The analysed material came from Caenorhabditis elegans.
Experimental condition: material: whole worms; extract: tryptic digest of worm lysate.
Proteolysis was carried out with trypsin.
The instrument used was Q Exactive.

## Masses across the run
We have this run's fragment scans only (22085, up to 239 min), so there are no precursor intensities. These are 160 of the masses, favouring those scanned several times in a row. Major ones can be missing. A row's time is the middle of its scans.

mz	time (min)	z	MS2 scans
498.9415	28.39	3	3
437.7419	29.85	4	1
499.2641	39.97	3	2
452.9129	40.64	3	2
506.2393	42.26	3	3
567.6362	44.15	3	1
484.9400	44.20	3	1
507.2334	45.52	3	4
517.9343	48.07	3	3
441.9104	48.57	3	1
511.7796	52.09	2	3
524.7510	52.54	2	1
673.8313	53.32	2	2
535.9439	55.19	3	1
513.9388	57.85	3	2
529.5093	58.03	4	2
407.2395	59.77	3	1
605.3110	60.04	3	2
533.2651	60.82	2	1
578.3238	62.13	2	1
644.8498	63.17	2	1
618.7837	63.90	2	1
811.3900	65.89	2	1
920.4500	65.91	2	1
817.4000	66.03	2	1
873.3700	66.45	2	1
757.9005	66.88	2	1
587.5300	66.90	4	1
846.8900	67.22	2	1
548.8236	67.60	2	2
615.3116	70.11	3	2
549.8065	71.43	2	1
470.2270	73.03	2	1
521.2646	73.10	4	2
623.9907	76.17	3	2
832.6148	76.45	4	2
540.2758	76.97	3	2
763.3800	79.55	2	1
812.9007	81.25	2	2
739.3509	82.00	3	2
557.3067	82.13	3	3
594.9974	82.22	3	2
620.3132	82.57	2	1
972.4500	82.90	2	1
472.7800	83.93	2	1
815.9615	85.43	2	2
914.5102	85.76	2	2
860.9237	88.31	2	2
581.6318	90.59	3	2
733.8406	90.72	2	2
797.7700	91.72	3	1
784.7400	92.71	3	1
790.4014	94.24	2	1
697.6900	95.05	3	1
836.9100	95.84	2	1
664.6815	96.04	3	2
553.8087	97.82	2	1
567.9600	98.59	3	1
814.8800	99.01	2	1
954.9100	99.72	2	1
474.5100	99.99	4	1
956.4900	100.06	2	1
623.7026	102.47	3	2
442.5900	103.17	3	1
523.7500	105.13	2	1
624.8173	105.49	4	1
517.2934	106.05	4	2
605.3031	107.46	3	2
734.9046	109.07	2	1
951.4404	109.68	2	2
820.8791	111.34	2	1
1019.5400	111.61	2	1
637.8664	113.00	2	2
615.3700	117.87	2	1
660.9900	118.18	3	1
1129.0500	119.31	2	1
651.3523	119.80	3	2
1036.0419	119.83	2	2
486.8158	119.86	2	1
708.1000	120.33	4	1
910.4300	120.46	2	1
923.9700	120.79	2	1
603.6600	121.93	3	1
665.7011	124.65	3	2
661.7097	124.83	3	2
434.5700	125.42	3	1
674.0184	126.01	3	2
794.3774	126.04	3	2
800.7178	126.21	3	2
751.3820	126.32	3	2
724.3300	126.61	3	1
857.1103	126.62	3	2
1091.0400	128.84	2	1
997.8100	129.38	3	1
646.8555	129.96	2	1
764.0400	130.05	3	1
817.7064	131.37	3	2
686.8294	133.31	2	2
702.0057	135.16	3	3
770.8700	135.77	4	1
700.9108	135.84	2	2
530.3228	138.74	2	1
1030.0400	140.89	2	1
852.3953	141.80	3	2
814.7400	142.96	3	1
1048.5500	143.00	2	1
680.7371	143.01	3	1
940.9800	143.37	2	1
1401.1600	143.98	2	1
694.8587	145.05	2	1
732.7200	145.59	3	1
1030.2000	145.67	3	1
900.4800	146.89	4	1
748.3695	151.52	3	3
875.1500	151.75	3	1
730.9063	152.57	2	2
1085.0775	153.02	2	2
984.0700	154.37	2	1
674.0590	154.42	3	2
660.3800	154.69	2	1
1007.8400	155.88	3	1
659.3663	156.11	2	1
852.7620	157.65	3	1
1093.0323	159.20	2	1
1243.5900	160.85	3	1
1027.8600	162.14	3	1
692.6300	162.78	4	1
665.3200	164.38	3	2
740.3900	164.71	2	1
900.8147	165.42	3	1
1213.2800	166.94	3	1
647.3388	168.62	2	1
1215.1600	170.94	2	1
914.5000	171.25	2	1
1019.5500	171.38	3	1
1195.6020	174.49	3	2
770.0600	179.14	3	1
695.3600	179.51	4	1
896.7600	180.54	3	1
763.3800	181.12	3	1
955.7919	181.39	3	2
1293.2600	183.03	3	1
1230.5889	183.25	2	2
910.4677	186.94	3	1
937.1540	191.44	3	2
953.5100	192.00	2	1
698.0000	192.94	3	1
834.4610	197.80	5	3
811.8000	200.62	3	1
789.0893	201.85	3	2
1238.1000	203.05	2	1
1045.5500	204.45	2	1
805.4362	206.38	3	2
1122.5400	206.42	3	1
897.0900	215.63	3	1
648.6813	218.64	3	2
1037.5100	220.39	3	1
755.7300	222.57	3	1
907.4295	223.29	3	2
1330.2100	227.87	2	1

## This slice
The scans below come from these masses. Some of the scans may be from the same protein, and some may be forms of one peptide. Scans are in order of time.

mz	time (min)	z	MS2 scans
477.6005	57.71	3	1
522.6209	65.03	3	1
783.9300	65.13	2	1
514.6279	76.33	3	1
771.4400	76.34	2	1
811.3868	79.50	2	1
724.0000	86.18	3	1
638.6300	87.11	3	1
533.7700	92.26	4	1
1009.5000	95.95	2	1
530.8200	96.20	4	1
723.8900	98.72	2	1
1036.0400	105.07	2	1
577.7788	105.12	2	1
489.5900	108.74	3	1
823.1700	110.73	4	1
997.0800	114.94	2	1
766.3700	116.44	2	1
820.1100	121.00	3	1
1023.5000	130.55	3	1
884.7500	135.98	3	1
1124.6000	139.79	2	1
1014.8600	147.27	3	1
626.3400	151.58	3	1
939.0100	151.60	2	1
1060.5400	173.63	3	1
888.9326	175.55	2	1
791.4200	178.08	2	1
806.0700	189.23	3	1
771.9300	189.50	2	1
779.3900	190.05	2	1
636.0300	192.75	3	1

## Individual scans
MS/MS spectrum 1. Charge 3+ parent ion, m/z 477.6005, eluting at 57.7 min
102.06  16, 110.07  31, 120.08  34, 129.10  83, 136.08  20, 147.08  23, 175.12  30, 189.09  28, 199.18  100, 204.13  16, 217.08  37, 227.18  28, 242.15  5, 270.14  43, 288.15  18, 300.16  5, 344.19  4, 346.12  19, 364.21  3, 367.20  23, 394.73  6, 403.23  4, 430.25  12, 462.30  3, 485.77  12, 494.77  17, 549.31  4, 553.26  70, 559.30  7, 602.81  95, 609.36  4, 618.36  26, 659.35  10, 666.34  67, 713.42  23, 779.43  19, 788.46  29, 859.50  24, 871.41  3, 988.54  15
Sequences that fit:
- IISEEAGLSKIDR 99%
From: CSD domain-containing protein (cey-3, P91398)
Ions assigned: 102.06 -> imm(E), 175.12 -> y1, 189.09 -> internal SE-CO, 199.18 -> a2, 217.08 -> internal SE, 227.18 -> b2, 242.15 -> internal AGL, 346.12 -> internal SEE, 394.73 -> y7 2+, 403.23 -> y3, 430.25 -> y8 2+, 485.77 -> y9-H2O 2+, 494.77 -> y9 2+, 559.30 -> y10 2+, 602.81 -> y11 2+, 618.36 -> y5, 659.35 -> y12 2+, 788.46 -> y7, 859.50 -> y8, 988.54 -> y9

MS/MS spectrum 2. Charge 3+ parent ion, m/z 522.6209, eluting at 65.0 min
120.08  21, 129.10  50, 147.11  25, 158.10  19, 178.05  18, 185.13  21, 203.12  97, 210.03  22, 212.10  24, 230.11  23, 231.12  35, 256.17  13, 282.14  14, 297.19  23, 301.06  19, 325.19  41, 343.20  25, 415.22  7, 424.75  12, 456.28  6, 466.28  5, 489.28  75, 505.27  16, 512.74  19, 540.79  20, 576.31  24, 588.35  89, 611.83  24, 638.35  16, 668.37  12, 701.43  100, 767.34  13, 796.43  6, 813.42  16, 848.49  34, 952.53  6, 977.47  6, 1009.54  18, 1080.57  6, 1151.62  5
Sequences that fit:
- MVLAAAGGVNHDAIVK 99%
From: Mitochondrial-processing peptidase subunit beta (mppb-1, Q23295)
Ions assigned: 129.10 -> y1-H2O, 147.11 -> y1, 203.12 -> a2, 231.12 -> b2, 256.17 -> internal LAA, 505.27 -> y10 2+, 540.79 -> y11 2+, 576.31 -> y12 2+, 611.83 -> y13 2+, 668.37 -> y14 2+, 796.43 -> y7, 952.53 -> y9, 1009.54 -> y10, 1080.57 -> y11, 1151.62 -> y12

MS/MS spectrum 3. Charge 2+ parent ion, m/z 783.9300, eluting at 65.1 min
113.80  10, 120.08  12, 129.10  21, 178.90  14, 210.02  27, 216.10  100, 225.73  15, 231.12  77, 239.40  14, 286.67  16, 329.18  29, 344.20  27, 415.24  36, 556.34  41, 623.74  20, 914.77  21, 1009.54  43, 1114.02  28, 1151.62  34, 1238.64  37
Sequences that fit:
- MVLAAAGGVNHDAIVK selected as M+1 90%
From: Mitochondrial-processing peptidase subunit beta (mppb-1, Q23295)
Ions assigned: 129.10 -> y1-H2O, 231.12 -> b2, 344.20 -> b3, 415.24 -> b4, 1009.54 -> y10, 1151.62 -> y12

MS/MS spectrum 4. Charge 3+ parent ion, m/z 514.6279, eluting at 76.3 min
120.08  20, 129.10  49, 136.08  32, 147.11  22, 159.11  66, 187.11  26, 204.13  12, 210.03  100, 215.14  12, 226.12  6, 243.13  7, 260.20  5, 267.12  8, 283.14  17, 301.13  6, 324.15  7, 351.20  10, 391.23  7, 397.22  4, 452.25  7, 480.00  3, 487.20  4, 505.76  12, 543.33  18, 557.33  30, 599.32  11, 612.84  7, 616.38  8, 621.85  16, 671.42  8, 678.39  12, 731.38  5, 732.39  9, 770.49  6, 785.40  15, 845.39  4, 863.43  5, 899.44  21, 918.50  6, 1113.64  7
Sequences that fit:
- SVLEGGTQVKPWLK 99%
From: Uncharacterized protein F08B12.4 (F08B12.4, Q19191)
Ions assigned: 129.10 -> y1-H2O, 147.11 -> y1, 159.11 -> a2, 187.11 -> b2, 260.20 -> y2, 397.22 -> internal PWL, 543.33 -> y4, 557.33 -> y10 2+, 612.84 -> y11-H2O 2+, 621.85 -> y11 2+, 671.42 -> y5, 678.39 -> y12 2+, 770.49 -> y6, 1113.64 -> y10

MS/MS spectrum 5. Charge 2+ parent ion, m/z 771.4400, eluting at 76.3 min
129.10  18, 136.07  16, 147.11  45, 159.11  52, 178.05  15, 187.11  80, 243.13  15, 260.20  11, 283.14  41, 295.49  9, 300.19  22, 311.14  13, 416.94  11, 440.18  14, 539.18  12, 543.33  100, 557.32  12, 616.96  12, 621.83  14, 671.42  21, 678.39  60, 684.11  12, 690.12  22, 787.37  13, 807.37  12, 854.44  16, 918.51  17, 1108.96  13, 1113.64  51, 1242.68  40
Same neutral mass as scan 4, in a different charge state and at about the same time. Shared peaks include that scan's y1, y2, y4, y5, y10, y10 2+, y11 2+ and y12 2+.
Sequences that fit:
- SVLEGGTQVKPWLK 99%
From: Uncharacterized protein F08B12.4 (F08B12.4, Q19191)
Ions assigned: 129.10 -> y1-H2O, 147.11 -> y1, 159.11 -> a2, 187.11 -> b2, 243.13 -> internal LE, 260.20 -> y2, 300.19 -> b3, 543.33 -> y4, 557.32 -> y10 2+, 621.83 -> y11 2+, 671.42 -> y5, 678.39 -> y12 2+, 1113.64 -> y10, 1242.68 -> y11

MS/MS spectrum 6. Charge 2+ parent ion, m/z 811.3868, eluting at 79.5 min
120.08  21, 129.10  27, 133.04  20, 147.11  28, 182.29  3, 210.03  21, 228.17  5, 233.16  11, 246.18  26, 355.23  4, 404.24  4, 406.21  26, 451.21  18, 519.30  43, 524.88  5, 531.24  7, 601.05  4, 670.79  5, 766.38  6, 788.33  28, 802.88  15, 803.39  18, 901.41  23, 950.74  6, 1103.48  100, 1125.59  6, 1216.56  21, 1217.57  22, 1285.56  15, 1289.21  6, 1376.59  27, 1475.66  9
Sequences that fit:
- (ac)-SMNRQEISDLC(cam)VK 99%
From: Globin-like protein (glb-1, P30627)
Ions assigned: 129.10 -> y1-H2O, 133.04 -> imm(C(cam)), 147.11 -> y1, 246.18 -> y2, 406.21 -> y3, 451.21 -> b7 2+, 519.30 -> y4, 531.24 -> b4, 788.33 -> b6, 802.88 -> p-NH3 2+, 901.41 -> b7, 1103.48 -> b9, 1216.56 -> b10, 1217.57 -> b10 13C, 1376.59 -> b11, 1475.66 -> b12

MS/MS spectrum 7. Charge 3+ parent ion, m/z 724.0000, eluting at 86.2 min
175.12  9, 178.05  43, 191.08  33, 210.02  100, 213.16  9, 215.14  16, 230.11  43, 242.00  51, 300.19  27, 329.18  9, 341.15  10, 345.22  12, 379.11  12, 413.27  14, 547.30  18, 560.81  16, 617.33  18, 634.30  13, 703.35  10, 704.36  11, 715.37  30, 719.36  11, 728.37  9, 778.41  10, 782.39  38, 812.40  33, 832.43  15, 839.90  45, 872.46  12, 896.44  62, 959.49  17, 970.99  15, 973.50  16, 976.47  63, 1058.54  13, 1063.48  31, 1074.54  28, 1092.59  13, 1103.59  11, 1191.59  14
Sequences that fit:
- SMC(cam)LDGTTLKDTNVC(cam)EGIR 99%
From: Integrin beta pat-3 (pat-3, Q27874)
Ions assigned: 175.12 -> y1, 191.08 -> a2, 345.22 -> y3, 379.11 -> b3, 634.30 -> y5, 703.35 -> y12 2+, 782.39 -> y14 2+, 839.90 -> y15 2+, 896.44 -> y16 2+, 976.47 -> y17 2+, 1063.48 -> y9, 1191.59 -> y10

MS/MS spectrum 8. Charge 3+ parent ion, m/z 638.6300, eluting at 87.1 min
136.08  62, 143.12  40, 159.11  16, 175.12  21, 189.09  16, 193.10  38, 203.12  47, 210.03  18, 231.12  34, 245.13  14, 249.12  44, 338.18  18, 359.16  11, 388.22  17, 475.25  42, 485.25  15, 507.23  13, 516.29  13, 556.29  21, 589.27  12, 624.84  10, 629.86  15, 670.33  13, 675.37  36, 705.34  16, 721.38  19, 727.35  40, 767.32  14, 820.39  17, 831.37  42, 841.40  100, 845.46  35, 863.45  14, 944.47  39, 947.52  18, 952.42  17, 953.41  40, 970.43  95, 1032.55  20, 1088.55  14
Sequences that fit:
- MVGTEAQNIENGNAFYR 99%
From: Globin-like protein (glb-1, P30627)
Ions assigned: 136.08 -> imm(Y), 175.12 -> y1, 203.12 -> a2, 231.12 -> b2, 338.18 -> y2, 485.25 -> y3, 556.29 -> y4, 589.27 -> b6, 670.33 -> y5, 727.35 -> y6, 831.37 -> b8, 841.40 -> y7, 952.42 -> y8-H2O, 953.41 -> y8-NH3, 970.43 -> y8

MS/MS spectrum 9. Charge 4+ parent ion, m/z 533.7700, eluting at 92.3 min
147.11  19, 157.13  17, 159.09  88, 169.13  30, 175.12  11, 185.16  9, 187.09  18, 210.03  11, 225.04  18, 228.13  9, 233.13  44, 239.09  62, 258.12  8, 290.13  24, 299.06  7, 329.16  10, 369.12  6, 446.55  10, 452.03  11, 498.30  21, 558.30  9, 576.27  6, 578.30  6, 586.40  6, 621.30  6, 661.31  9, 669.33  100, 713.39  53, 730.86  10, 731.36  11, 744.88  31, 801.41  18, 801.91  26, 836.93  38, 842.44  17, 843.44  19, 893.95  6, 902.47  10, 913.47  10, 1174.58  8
Sequences that fit:
- AAWMALGKEFNAESQTHLK 99%
From: Globin-like protein (glb-1, P30627)
Ions assigned: 147.11 -> y1, 159.09 -> imm(W), 258.12 -> internal AW, 329.16 -> b3, 498.30 -> y4, 558.30 -> y15 3+, 713.39 -> y6, 744.88 -> y13 2+, 801.41 -> y14 2+, 801.91 -> y14 2+ 13C, 836.93 -> y15 2+, 842.44 -> y7, 893.95 -> y16-NH3 2+, 902.47 -> y16 2+, 913.47 -> y8, 1174.58 -> y10

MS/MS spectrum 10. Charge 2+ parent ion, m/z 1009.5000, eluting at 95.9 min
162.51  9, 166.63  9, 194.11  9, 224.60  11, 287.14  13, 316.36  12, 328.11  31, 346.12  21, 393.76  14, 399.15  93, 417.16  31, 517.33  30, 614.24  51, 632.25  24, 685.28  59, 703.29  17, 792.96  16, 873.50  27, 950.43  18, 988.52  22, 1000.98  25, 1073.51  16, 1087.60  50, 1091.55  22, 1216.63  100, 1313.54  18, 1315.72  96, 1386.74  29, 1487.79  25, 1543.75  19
Sequences that fit:
- (ac)-SDTANTAVEVDEQVIEKK 99%
From: CSD domain-containing protein (cey-3, P91398)
Ions assigned: 287.14 -> internal TAN, 328.11 -> b3-H2O, 346.12 -> b3, 399.15 -> b4-H2O, 417.16 -> b4, 517.33 -> y4, 614.24 -> b6-H2O, 632.25 -> b6, 685.28 -> b7-H2O, 703.29 -> b7, 873.50 -> y7, 988.52 -> y8, 1000.98 -> p-NH3 2+, 1087.60 -> y9, 1216.63 -> y10, 1315.72 -> y11, 1386.74 -> y12, 1487.79 -> y13

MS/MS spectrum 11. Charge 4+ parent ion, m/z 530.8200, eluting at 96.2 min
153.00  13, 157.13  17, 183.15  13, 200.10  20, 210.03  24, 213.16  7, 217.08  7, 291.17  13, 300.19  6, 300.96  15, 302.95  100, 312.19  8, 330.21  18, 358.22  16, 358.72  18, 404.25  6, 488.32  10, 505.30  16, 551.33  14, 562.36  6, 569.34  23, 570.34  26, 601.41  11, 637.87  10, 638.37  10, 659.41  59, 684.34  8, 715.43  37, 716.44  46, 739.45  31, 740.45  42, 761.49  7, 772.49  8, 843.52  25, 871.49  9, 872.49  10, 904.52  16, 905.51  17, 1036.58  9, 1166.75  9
Sequences that fit:
- GAAIGNDGLGKPIIALPSISKK 90%
From: Acetyl-CoA hydrolase (acer-1, Q18599)
Ions assigned: 200.10 -> b3, 330.21 -> y6 2+, 562.36 -> y5, 659.41 -> y6, 761.49 -> y15 2+, 772.49 -> y7, 843.52 -> y8, 871.49 -> b19-NH3 2+, 1166.75 -> y11

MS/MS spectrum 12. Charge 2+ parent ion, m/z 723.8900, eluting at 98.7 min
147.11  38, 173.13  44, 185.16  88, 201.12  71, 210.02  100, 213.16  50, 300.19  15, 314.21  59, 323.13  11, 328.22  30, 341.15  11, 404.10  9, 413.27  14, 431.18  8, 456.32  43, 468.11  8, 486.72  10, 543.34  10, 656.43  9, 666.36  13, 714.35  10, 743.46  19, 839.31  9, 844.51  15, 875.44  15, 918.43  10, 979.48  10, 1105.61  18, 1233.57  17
Sequences that fit: unidentified

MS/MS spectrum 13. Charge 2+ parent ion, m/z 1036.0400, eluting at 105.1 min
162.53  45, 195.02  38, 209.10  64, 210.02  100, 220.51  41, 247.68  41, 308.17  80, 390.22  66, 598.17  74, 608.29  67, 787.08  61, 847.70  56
Sequences that fit:
- AHVHYVVTEYGIAQLWGK 60%
From: Acetyl-CoA hydrolase (acer-1, Q18599), if the peptide is right
Ions assigned: 209.10 -> b2, 308.17 -> b3, 390.22 -> y3, 608.29 -> b5

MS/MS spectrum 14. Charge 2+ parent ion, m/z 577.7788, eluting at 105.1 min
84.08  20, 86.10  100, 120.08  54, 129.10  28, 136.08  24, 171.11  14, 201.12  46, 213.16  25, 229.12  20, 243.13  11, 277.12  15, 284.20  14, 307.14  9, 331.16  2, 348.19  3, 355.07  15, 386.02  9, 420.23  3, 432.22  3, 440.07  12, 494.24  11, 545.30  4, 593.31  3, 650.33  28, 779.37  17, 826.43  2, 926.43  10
Sequences that fit:
- DLFEGVSMTR 99%
From: GrpE protein homolog, mitochondrial (C34C12.8, Q18421)
Ions assigned: 86.10 -> imm(L/I), 120.08 -> imm(F), 201.12 -> a2, 229.12 -> b2, 277.12 -> internal FE, 348.19 -> a3, 494.24 -> y4, 593.31 -> y5, 650.33 -> y6, 779.37 -> y7, 926.43 -> y8

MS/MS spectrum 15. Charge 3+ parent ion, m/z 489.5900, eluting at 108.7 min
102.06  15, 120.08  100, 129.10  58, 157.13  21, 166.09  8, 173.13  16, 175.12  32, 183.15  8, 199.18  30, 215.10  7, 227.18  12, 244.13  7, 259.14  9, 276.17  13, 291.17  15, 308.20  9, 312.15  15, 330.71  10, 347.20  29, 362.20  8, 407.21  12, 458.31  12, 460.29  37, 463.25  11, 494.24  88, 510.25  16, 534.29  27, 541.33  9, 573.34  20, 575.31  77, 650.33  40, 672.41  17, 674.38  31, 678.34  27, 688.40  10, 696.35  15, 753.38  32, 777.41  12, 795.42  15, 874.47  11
Against scan 14, this peptide measures about 312.21 Da heavier. Recurring here: scan 14's y4 and y6. Shifted by that mass: scan 14's b2 to 541.33 (b5 here).
Sequences that fit:
- ALKDLFEGVSMTR 90%
From: GrpE protein homolog, mitochondrial (C34C12.8, Q18421)
Ions assigned: 102.06 -> imm(E), 120.08 -> imm(F), 157.13 -> a2, 175.12 -> y1, 244.13 -> internal GVS, 259.14 -> y2-NH3, 276.17 -> y2, 407.21 -> y3, 494.24 -> y4, 541.33 -> b5, 650.33 -> y6, 688.40 -> b6, 874.47 -> b8
Likely interfering peptide: VPTPDVSVVDLTAR [z=3] - 347.20 -> y3, 460.29 -> y4, 510.25 -> b5, 575.31 -> y5, 674.38 -> y6, 696.35 -> b7, 795.42 -> b8

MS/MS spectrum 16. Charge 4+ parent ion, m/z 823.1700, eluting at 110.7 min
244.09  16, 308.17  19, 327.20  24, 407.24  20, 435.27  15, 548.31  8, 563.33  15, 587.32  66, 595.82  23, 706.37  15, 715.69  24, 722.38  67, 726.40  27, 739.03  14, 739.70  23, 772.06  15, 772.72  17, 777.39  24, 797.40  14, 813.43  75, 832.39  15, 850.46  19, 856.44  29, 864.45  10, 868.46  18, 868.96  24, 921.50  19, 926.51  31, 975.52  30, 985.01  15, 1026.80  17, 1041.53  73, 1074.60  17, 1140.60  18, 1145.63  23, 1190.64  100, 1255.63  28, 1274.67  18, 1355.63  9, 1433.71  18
Sequences that fit:
- HGLVTVDPTNEKFDPNLHEAVFQIPSANAK selected as M+1 75%
- HGLVTVDPTNEKFDPN(deam)LHEAVFQIPSANAK 10%
From: GrpE protein homolog, mitochondrial (C34C12.8, Q18421)
Ions assigned for the first candidate: 308.17 -> b3, 407.24 -> b4, 587.32 -> y6, 706.37 -> y13 2+, 722.38 -> b7, 739.03 -> b20 3+, 772.06 -> b21 3+, 777.39 -> b14 2+, 856.44 -> y23 3+, 868.46 -> y16 2+, 868.96 -> y16 2+ 13C, 975.52 -> y9, 1074.60 -> y10, 1145.63 -> y11, 1274.67 -> y12

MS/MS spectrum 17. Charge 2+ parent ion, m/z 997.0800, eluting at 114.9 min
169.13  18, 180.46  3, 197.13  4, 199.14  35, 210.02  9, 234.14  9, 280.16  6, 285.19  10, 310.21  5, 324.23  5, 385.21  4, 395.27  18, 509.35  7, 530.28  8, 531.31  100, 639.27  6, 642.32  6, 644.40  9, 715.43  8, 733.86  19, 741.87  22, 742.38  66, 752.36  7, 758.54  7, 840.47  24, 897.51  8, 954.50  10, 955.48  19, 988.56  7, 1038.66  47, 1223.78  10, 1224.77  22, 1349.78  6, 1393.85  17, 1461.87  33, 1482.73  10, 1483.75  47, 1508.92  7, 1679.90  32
Sequences that fit:
- GAAIGNDGLGKPIIALPSISK selected as M+1 55%
- GAAIGN(deam)DGLGKPIIALPSISK 35%
From: Acetyl-CoA hydrolase (acer-1, Q18599)
Ions assigned for the first candidate: 234.14 -> y2, 324.23 -> internal PII, 385.21 -> internal PSIS, 395.27 -> internal PIIA, 531.31 -> y5, 639.27 -> b8-NH3, 644.40 -> y6, 715.43 -> y7, 752.36 -> b9-NH3, 954.50 -> b11, 1038.66 -> y10, 1223.78 -> y12, 1393.85 -> y14, 1508.92 -> y15

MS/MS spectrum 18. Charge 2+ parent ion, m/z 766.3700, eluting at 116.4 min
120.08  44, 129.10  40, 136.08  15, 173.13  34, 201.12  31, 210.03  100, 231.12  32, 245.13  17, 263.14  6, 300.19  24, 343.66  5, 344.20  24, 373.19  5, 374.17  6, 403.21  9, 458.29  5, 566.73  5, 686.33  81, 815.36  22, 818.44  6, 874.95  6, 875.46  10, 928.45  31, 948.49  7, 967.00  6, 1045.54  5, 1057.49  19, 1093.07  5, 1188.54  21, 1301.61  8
Sequences that fit:
- VMLMELEPGEPMR 99%
From: Phosphotransferase (hxk-2, Q9XU15)
Ions assigned: 231.12 -> b2, 245.13 -> internal ML, 343.66 -> y6 2+, 344.20 -> b3, 374.17 -> internal LME, 403.21 -> y3, 686.33 -> y6, 815.36 -> y7, 928.45 -> y8, 1057.49 -> y9, 1188.54 -> y10, 1301.61 -> y11

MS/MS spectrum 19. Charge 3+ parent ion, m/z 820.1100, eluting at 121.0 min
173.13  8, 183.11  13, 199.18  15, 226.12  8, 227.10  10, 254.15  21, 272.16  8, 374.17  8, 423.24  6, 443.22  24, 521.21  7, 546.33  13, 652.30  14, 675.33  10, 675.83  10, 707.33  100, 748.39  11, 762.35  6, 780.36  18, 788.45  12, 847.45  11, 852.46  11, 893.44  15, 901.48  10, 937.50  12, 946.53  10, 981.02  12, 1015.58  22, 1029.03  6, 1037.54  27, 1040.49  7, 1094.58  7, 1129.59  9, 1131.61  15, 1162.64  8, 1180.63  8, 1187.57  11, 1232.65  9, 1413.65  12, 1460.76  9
Sequences that fit:
- VTAINSAVEIDLTGQVVSDSVGKR 90%
From: Acetyl-CoA hydrolase (acer-1, Q18599)
Ions assigned: 173.13 -> a2, 183.11 -> b2-H2O, 254.15 -> b3-H2O, 272.16 -> b3, 546.33 -> y5, 748.39 -> y7, 847.45 -> y8, 901.48 -> y17 2+, 946.53 -> y9, 1029.03 -> y20-NH3 2+, 1037.54 -> y20 2+, 1129.59 -> y22 2+, 1131.61 -> y11, 1232.65 -> y12, 1460.76 -> y14

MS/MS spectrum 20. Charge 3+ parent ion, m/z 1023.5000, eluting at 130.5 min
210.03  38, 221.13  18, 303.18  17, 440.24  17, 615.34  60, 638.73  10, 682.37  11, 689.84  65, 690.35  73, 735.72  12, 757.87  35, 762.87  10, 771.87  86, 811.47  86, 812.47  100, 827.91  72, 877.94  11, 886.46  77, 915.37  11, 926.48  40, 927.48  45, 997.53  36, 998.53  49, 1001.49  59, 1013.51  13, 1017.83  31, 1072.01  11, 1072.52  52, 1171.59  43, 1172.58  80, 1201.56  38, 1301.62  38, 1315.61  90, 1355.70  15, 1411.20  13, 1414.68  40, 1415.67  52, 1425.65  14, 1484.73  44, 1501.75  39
Sequences that fit:
- TFGDGVIHVSHIDYLVNEADGFELHQR 99%
From: Acetyl-CoA hydrolase (acer-1, Q18599)
Ions assigned: 221.13 -> a2, 303.18 -> y2, 440.24 -> y3, 682.37 -> y5, 689.84 -> b13 2+, 690.35 -> b7, 827.91 -> b15 2+, 886.46 -> y7, 926.48 -> b9, 927.48 -> b9 13C, 1001.49 -> y8, 1013.51 -> b10, 1017.83 -> p-NH3 3+, 1072.01 -> y18 2+, 1072.52 -> y9, 1201.56 -> y10, 1315.61 -> y11, 1414.68 -> y12, 1415.67 -> y12 13C

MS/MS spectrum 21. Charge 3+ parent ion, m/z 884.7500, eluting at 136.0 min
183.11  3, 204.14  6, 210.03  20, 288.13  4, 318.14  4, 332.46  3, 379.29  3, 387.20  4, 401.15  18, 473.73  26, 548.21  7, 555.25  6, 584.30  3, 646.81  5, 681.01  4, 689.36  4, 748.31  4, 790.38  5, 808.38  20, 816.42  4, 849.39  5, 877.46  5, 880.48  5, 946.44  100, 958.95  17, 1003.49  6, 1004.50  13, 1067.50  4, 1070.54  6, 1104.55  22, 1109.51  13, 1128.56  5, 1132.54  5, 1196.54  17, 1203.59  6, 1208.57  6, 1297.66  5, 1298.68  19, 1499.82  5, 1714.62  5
Sequences that fit:
- ELADEHLPVGFTFSYPC(cam)DQTGLR 90%
From: Phosphotransferase (hxk-2, Q9XU15)
Ions assigned: 473.73 -> y8 2+, 555.25 -> y9 2+, 689.36 -> y6, 790.38 -> b7-H2O, 808.38 -> b7, 849.39 -> y7, 946.44 -> y8, 1004.50 -> b9, 1109.51 -> y9, 1196.54 -> y10, 1208.57 -> b11

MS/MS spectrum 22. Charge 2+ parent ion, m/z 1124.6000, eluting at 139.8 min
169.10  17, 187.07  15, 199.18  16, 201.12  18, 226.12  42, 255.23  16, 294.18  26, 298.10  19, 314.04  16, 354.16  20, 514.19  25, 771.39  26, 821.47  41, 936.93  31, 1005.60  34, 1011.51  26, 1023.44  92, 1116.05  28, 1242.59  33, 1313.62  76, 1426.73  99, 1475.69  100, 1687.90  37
Sequences that fit:
- ILLAC(cam)HLLANVYTNEEVFK selected as M+1 60%
From: Globin-like protein (glb-1, P30627), if the peptide is right
Ions assigned: 199.18 -> a2, 294.18 -> y2, 821.47 -> b7, 1005.60 -> b9, 1242.59 -> y10, 1313.62 -> y11, 1426.73 -> y12

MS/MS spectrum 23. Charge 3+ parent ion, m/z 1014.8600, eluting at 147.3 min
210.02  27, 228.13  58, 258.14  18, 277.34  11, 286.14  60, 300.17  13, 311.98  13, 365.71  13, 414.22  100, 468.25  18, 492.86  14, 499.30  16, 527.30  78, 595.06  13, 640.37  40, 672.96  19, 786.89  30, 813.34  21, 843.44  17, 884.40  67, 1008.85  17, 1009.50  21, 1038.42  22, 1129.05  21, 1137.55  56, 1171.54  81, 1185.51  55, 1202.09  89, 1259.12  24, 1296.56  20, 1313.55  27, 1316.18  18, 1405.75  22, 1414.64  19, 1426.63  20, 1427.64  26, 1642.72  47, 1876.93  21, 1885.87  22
Sequences that fit: no confident match

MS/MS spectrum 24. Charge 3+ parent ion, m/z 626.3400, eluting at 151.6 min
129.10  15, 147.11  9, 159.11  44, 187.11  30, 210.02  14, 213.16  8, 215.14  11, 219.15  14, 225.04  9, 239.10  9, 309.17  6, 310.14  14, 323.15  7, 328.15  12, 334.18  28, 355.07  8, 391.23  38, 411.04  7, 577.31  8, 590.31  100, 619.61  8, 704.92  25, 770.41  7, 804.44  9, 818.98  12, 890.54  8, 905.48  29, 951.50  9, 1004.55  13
Sequences that fit:
- SVFVPETIVTTLPNGFR 90%
From: Mitochondrial-processing peptidase subunit beta (mppb-1, Q23295)
Ions assigned: 159.11 -> a2, 187.11 -> b2, 213.16 -> internal IV, 215.14 -> internal TI, 310.14 -> internal PET-H2O, 328.15 -> internal PET, 334.18 -> b3, 590.31 -> y5, 804.44 -> y7, 905.48 -> y8, 1004.55 -> y9

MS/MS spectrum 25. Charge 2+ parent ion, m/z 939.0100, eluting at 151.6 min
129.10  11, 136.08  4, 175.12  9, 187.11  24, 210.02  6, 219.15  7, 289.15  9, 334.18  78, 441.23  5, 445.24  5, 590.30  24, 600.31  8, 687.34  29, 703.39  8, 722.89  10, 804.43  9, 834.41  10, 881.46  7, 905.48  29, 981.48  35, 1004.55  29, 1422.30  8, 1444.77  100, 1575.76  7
The same neutral mass as scan 24, in a different charge state and at about the same time. Recurring here: scan 24's b2, b3, y5, y7, y8 and y9.
Sequences that fit:
- SVFVPETIVTTLPNGFR 99%
From: Mitochondrial-processing peptidase subunit beta (mppb-1, Q23295)
Ions assigned: 175.12 -> y1, 187.11 -> b2, 334.18 -> b3, 441.23 -> internal PETI, 590.30 -> y5, 703.39 -> y6, 722.89 -> y13 2+, 804.43 -> y7, 905.48 -> y8, 1004.55 -> y9, 1444.77 -> y13

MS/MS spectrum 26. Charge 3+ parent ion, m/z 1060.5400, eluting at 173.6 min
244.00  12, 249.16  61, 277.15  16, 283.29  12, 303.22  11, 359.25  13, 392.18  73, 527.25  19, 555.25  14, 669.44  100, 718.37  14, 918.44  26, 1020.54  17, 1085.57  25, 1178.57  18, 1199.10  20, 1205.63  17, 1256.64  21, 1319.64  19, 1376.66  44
Sequences that fit:
- LYDYLNDNPLIEFGDVNWVNDPAVVRK selected as M+1 25%
- LYDYLN(deam)DNPLIEFGDVNWVNDPAVVRK 20%
From: Acetyl-CoA hydrolase (acer-1, Q18599), if the peptide is right
Ions assigned for the first candidate: 249.16 -> a2, 277.15 -> b2, 303.22 -> y2, 392.18 -> b3, 527.25 -> a4, 555.25 -> b4, 669.44 -> y6, 1199.10 -> y21 2+

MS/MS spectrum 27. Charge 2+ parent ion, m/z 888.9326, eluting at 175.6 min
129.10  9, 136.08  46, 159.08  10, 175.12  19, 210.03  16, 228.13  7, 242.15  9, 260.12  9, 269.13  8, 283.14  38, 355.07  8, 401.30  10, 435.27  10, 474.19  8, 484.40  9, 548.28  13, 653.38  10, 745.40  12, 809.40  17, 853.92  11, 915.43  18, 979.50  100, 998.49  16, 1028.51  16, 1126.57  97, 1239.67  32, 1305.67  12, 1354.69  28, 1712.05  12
Sequences that fit:
- TGTYDLFGLNMEFLR 99%
From: RRM domain-containing protein (sup-46, Q9XVS2)
Ions assigned: 136.08 -> imm(Y), 159.08 -> b2, 175.12 -> y1, 228.13 -> internal LN, 260.12 -> b3, 435.27 -> y3, 809.40 -> y6, 979.50 -> y8, 1126.57 -> y9, 1239.67 -> y10, 1354.69 -> y11

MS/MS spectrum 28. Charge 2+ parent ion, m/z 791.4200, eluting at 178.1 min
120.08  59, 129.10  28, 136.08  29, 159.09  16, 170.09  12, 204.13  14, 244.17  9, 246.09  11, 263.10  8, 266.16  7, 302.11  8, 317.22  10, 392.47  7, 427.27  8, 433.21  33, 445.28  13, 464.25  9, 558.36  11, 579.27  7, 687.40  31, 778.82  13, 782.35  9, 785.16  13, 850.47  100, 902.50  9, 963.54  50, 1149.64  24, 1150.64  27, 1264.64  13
Sequences that fit:
- LGFDWLYEIQLGK 99%
From: Reelin domain-containing protein (C23H5.8, H2KYX9)
Ions assigned: 120.08 -> imm(F), 129.10 -> y1-H2O, 136.08 -> imm(Y), 159.09 -> imm(W), 204.13 -> y2, 263.10 -> internal FD, 302.11 -> internal DW, 317.22 -> y3, 427.27 -> y4-H2O, 433.21 -> b4, 445.28 -> y4, 558.36 -> y5, 687.40 -> y6, 850.47 -> y7, 963.54 -> y8, 1149.64 -> y9, 1150.64 -> y9 13C, 1264.64 -> y10

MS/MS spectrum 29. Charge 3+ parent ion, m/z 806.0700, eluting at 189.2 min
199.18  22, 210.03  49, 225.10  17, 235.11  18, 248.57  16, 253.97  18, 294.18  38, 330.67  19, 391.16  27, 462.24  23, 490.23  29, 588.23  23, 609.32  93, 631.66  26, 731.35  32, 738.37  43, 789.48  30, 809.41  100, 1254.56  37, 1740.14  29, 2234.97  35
Sequences that fit:
- GAFDVLLKEYDDLQAESLDFK 90%
From: GrpE protein homolog, mitochondrial (C34C12.8, Q18421)
Ions assigned: 294.18 -> y2, 391.16 -> b4, 462.24 -> a5, 490.23 -> b5, 609.32 -> y5, 738.37 -> y6, 809.41 -> y7

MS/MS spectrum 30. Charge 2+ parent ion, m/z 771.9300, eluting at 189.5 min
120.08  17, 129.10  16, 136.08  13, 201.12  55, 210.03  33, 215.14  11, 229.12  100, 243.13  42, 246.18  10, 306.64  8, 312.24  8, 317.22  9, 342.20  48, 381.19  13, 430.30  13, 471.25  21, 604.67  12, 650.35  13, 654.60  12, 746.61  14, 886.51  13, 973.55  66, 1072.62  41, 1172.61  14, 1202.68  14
Sequences that fit:
- DLLEVSDILDIAVK 90%
From: GrpE protein homolog, mitochondrial (C34C12.8, Q18421)
Ions assigned: 129.10 -> y1-H2O, 201.12 -> a2, 215.14 -> internal LE-CO, 229.12 -> b2, 243.13 -> internal LE, 246.18 -> y2, 317.22 -> y3, 342.20 -> b3, 430.30 -> y4, 471.25 -> b4, 886.51 -> y8, 973.55 -> y9, 1072.62 -> y10

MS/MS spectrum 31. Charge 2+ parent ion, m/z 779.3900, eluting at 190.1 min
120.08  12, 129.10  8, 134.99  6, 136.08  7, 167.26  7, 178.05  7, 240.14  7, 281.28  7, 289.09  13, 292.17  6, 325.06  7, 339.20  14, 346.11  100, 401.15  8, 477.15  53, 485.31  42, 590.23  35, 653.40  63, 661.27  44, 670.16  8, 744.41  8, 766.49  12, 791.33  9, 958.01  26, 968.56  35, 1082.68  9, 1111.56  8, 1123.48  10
Sequences that fit:
- (ac)-MDGMIAMLPAPLQK 90%
From: Signal peptidase complex subunit 1 (spcs-1, O44953)
Ions assigned: 129.10 -> y1-H2O, 289.09 -> b2, 339.20 -> internal PLQ, 346.11 -> b3, 477.15 -> b4, 485.31 -> y4, 590.23 -> b5, 653.40 -> y6, 661.27 -> b6, 766.49 -> y7, 968.56 -> y9

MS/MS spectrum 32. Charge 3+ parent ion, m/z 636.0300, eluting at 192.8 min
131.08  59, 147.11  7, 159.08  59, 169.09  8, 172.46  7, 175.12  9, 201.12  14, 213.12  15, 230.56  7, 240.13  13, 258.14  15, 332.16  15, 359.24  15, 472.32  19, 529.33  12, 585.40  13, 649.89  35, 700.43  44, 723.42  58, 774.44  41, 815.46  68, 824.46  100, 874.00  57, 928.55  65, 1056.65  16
Sequences that fit: unassigned

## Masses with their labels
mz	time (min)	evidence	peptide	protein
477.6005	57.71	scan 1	IISEEAGLSKIDR	cey-3
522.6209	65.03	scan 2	MVLAAAGGVNHDAIVK	mppb-1
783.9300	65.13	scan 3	MVLAAAGGVNHDAIVK selected as M+1	mppb-1
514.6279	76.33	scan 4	SVLEGGTQVKPWLK	F08B12.4
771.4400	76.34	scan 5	SVLEGGTQVKPWLK	F08B12.4
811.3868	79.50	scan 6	(ac)-SMNRQEISDLC(cam)VK	glb-1
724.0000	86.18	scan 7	SMC(cam)LDGTTLKDTNVC(cam)EGIR	pat-3
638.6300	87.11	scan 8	MVGTEAQNIENGNAFYR	glb-1
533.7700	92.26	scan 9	AAWMALGKEFNAESQTHLK	glb-1
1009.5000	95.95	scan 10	(ac)-SDTANTAVEVDEQVIEKK	cey-3
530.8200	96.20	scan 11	GAAIGNDGLGKPIIALPSISKK	acer-1
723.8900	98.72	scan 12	unknown	-
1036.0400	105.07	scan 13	AHVHYVVTEYGIAQLWGK (uncertain)	acer-1, if the peptide is right
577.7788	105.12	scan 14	DLFEGVSMTR	C34C12.8
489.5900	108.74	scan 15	ALKDLFEGVSMTR	C34C12.8
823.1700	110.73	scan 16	HGLVTVDPTNEKFDPNLHEAVFQIPSANAK selected as M+1 (uncertain)	C34C12.8
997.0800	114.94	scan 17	GAAIGNDGLGKPIIALPSISK selected as M+1 (uncertain)	acer-1
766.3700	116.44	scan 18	VMLMELEPGEPMR	hxk-2
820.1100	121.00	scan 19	VTAINSAVEIDLTGQVVSDSVGKR	acer-1
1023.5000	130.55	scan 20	TFGDGVIHVSHIDYLVNEADGFELHQR	acer-1
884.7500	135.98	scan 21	ELADEHLPVGFTFSYPC(cam)DQTGLR	hxk-2
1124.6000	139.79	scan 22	ILLAC(cam)HLLANVYTNEEVFK selected as M+1 (uncertain)	glb-1, if the peptide is right
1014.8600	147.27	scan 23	unknown	-
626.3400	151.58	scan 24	SVFVPETIVTTLPNGFR	mppb-1
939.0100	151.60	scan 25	SVFVPETIVTTLPNGFR	mppb-1
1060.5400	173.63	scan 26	LYDYLNDNPLIEFGDVNWVNDPAVVRK selected as M+1 (only a guess)	acer-1, if the peptide is right
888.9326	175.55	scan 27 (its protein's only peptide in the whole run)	TGTYDLFGLNMEFLR	sup-46 (rests on one peptide)
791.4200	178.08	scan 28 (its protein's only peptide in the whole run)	LGFDWLYEIQLGK	C23H5.8 (rests on one peptide)
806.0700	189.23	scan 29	GAFDVLLKEYDDLQAESLDFK	C34C12.8
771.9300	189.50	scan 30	DLLEVSDILDIAVK	C34C12.8
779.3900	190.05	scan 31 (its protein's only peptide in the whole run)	(ac)-MDGMIAMLPAPLQK	spcs-1 (rests on one peptide)
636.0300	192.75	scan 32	unknown	-

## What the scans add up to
- Scans 1 and 10: 2 peptides of CSD domain-containing protein (cey-3, P91398). These scans cover residues 2-19 and 234-246 of its 265 residues.
- Scans 2, 3, 24 and 25: 2 peptides of Mitochondrial-processing peptidase subunit beta (mppb-1, Q23295). These scans cover residues 24-40 and 211-226 of its 458 residues.
- Scans 6, 8 and 9: 3 peptides of Globin-like protein (glb-1, P30627). These scans cover residues 2-14, 20-36 and 134-152 of its 159 residues. Scan 22 may belong here too.
- Scans 11, 17, 19 and 20: 4 peptides of Acetyl-CoA hydrolase (acer-1, Q18599). These scans cover residues 193-219, 340-363 and 377-398 of its 471 residues. Scans 13 and 26 may belong here too.
- Scans 14, 15, 16, 29 and 30: 5 peptides of GrpE protein homolog, mitochondrial (C34C12.8, Q18421). These scans cover residues 74-94, 129-142, 155-167 and 177-206 of its 237 residues.
- Scans 18 and 21: 2 peptides of Phosphotransferase (hxk-2, Q9XU15). These scans cover residues 116-128 and 164-186 of its 552 residues.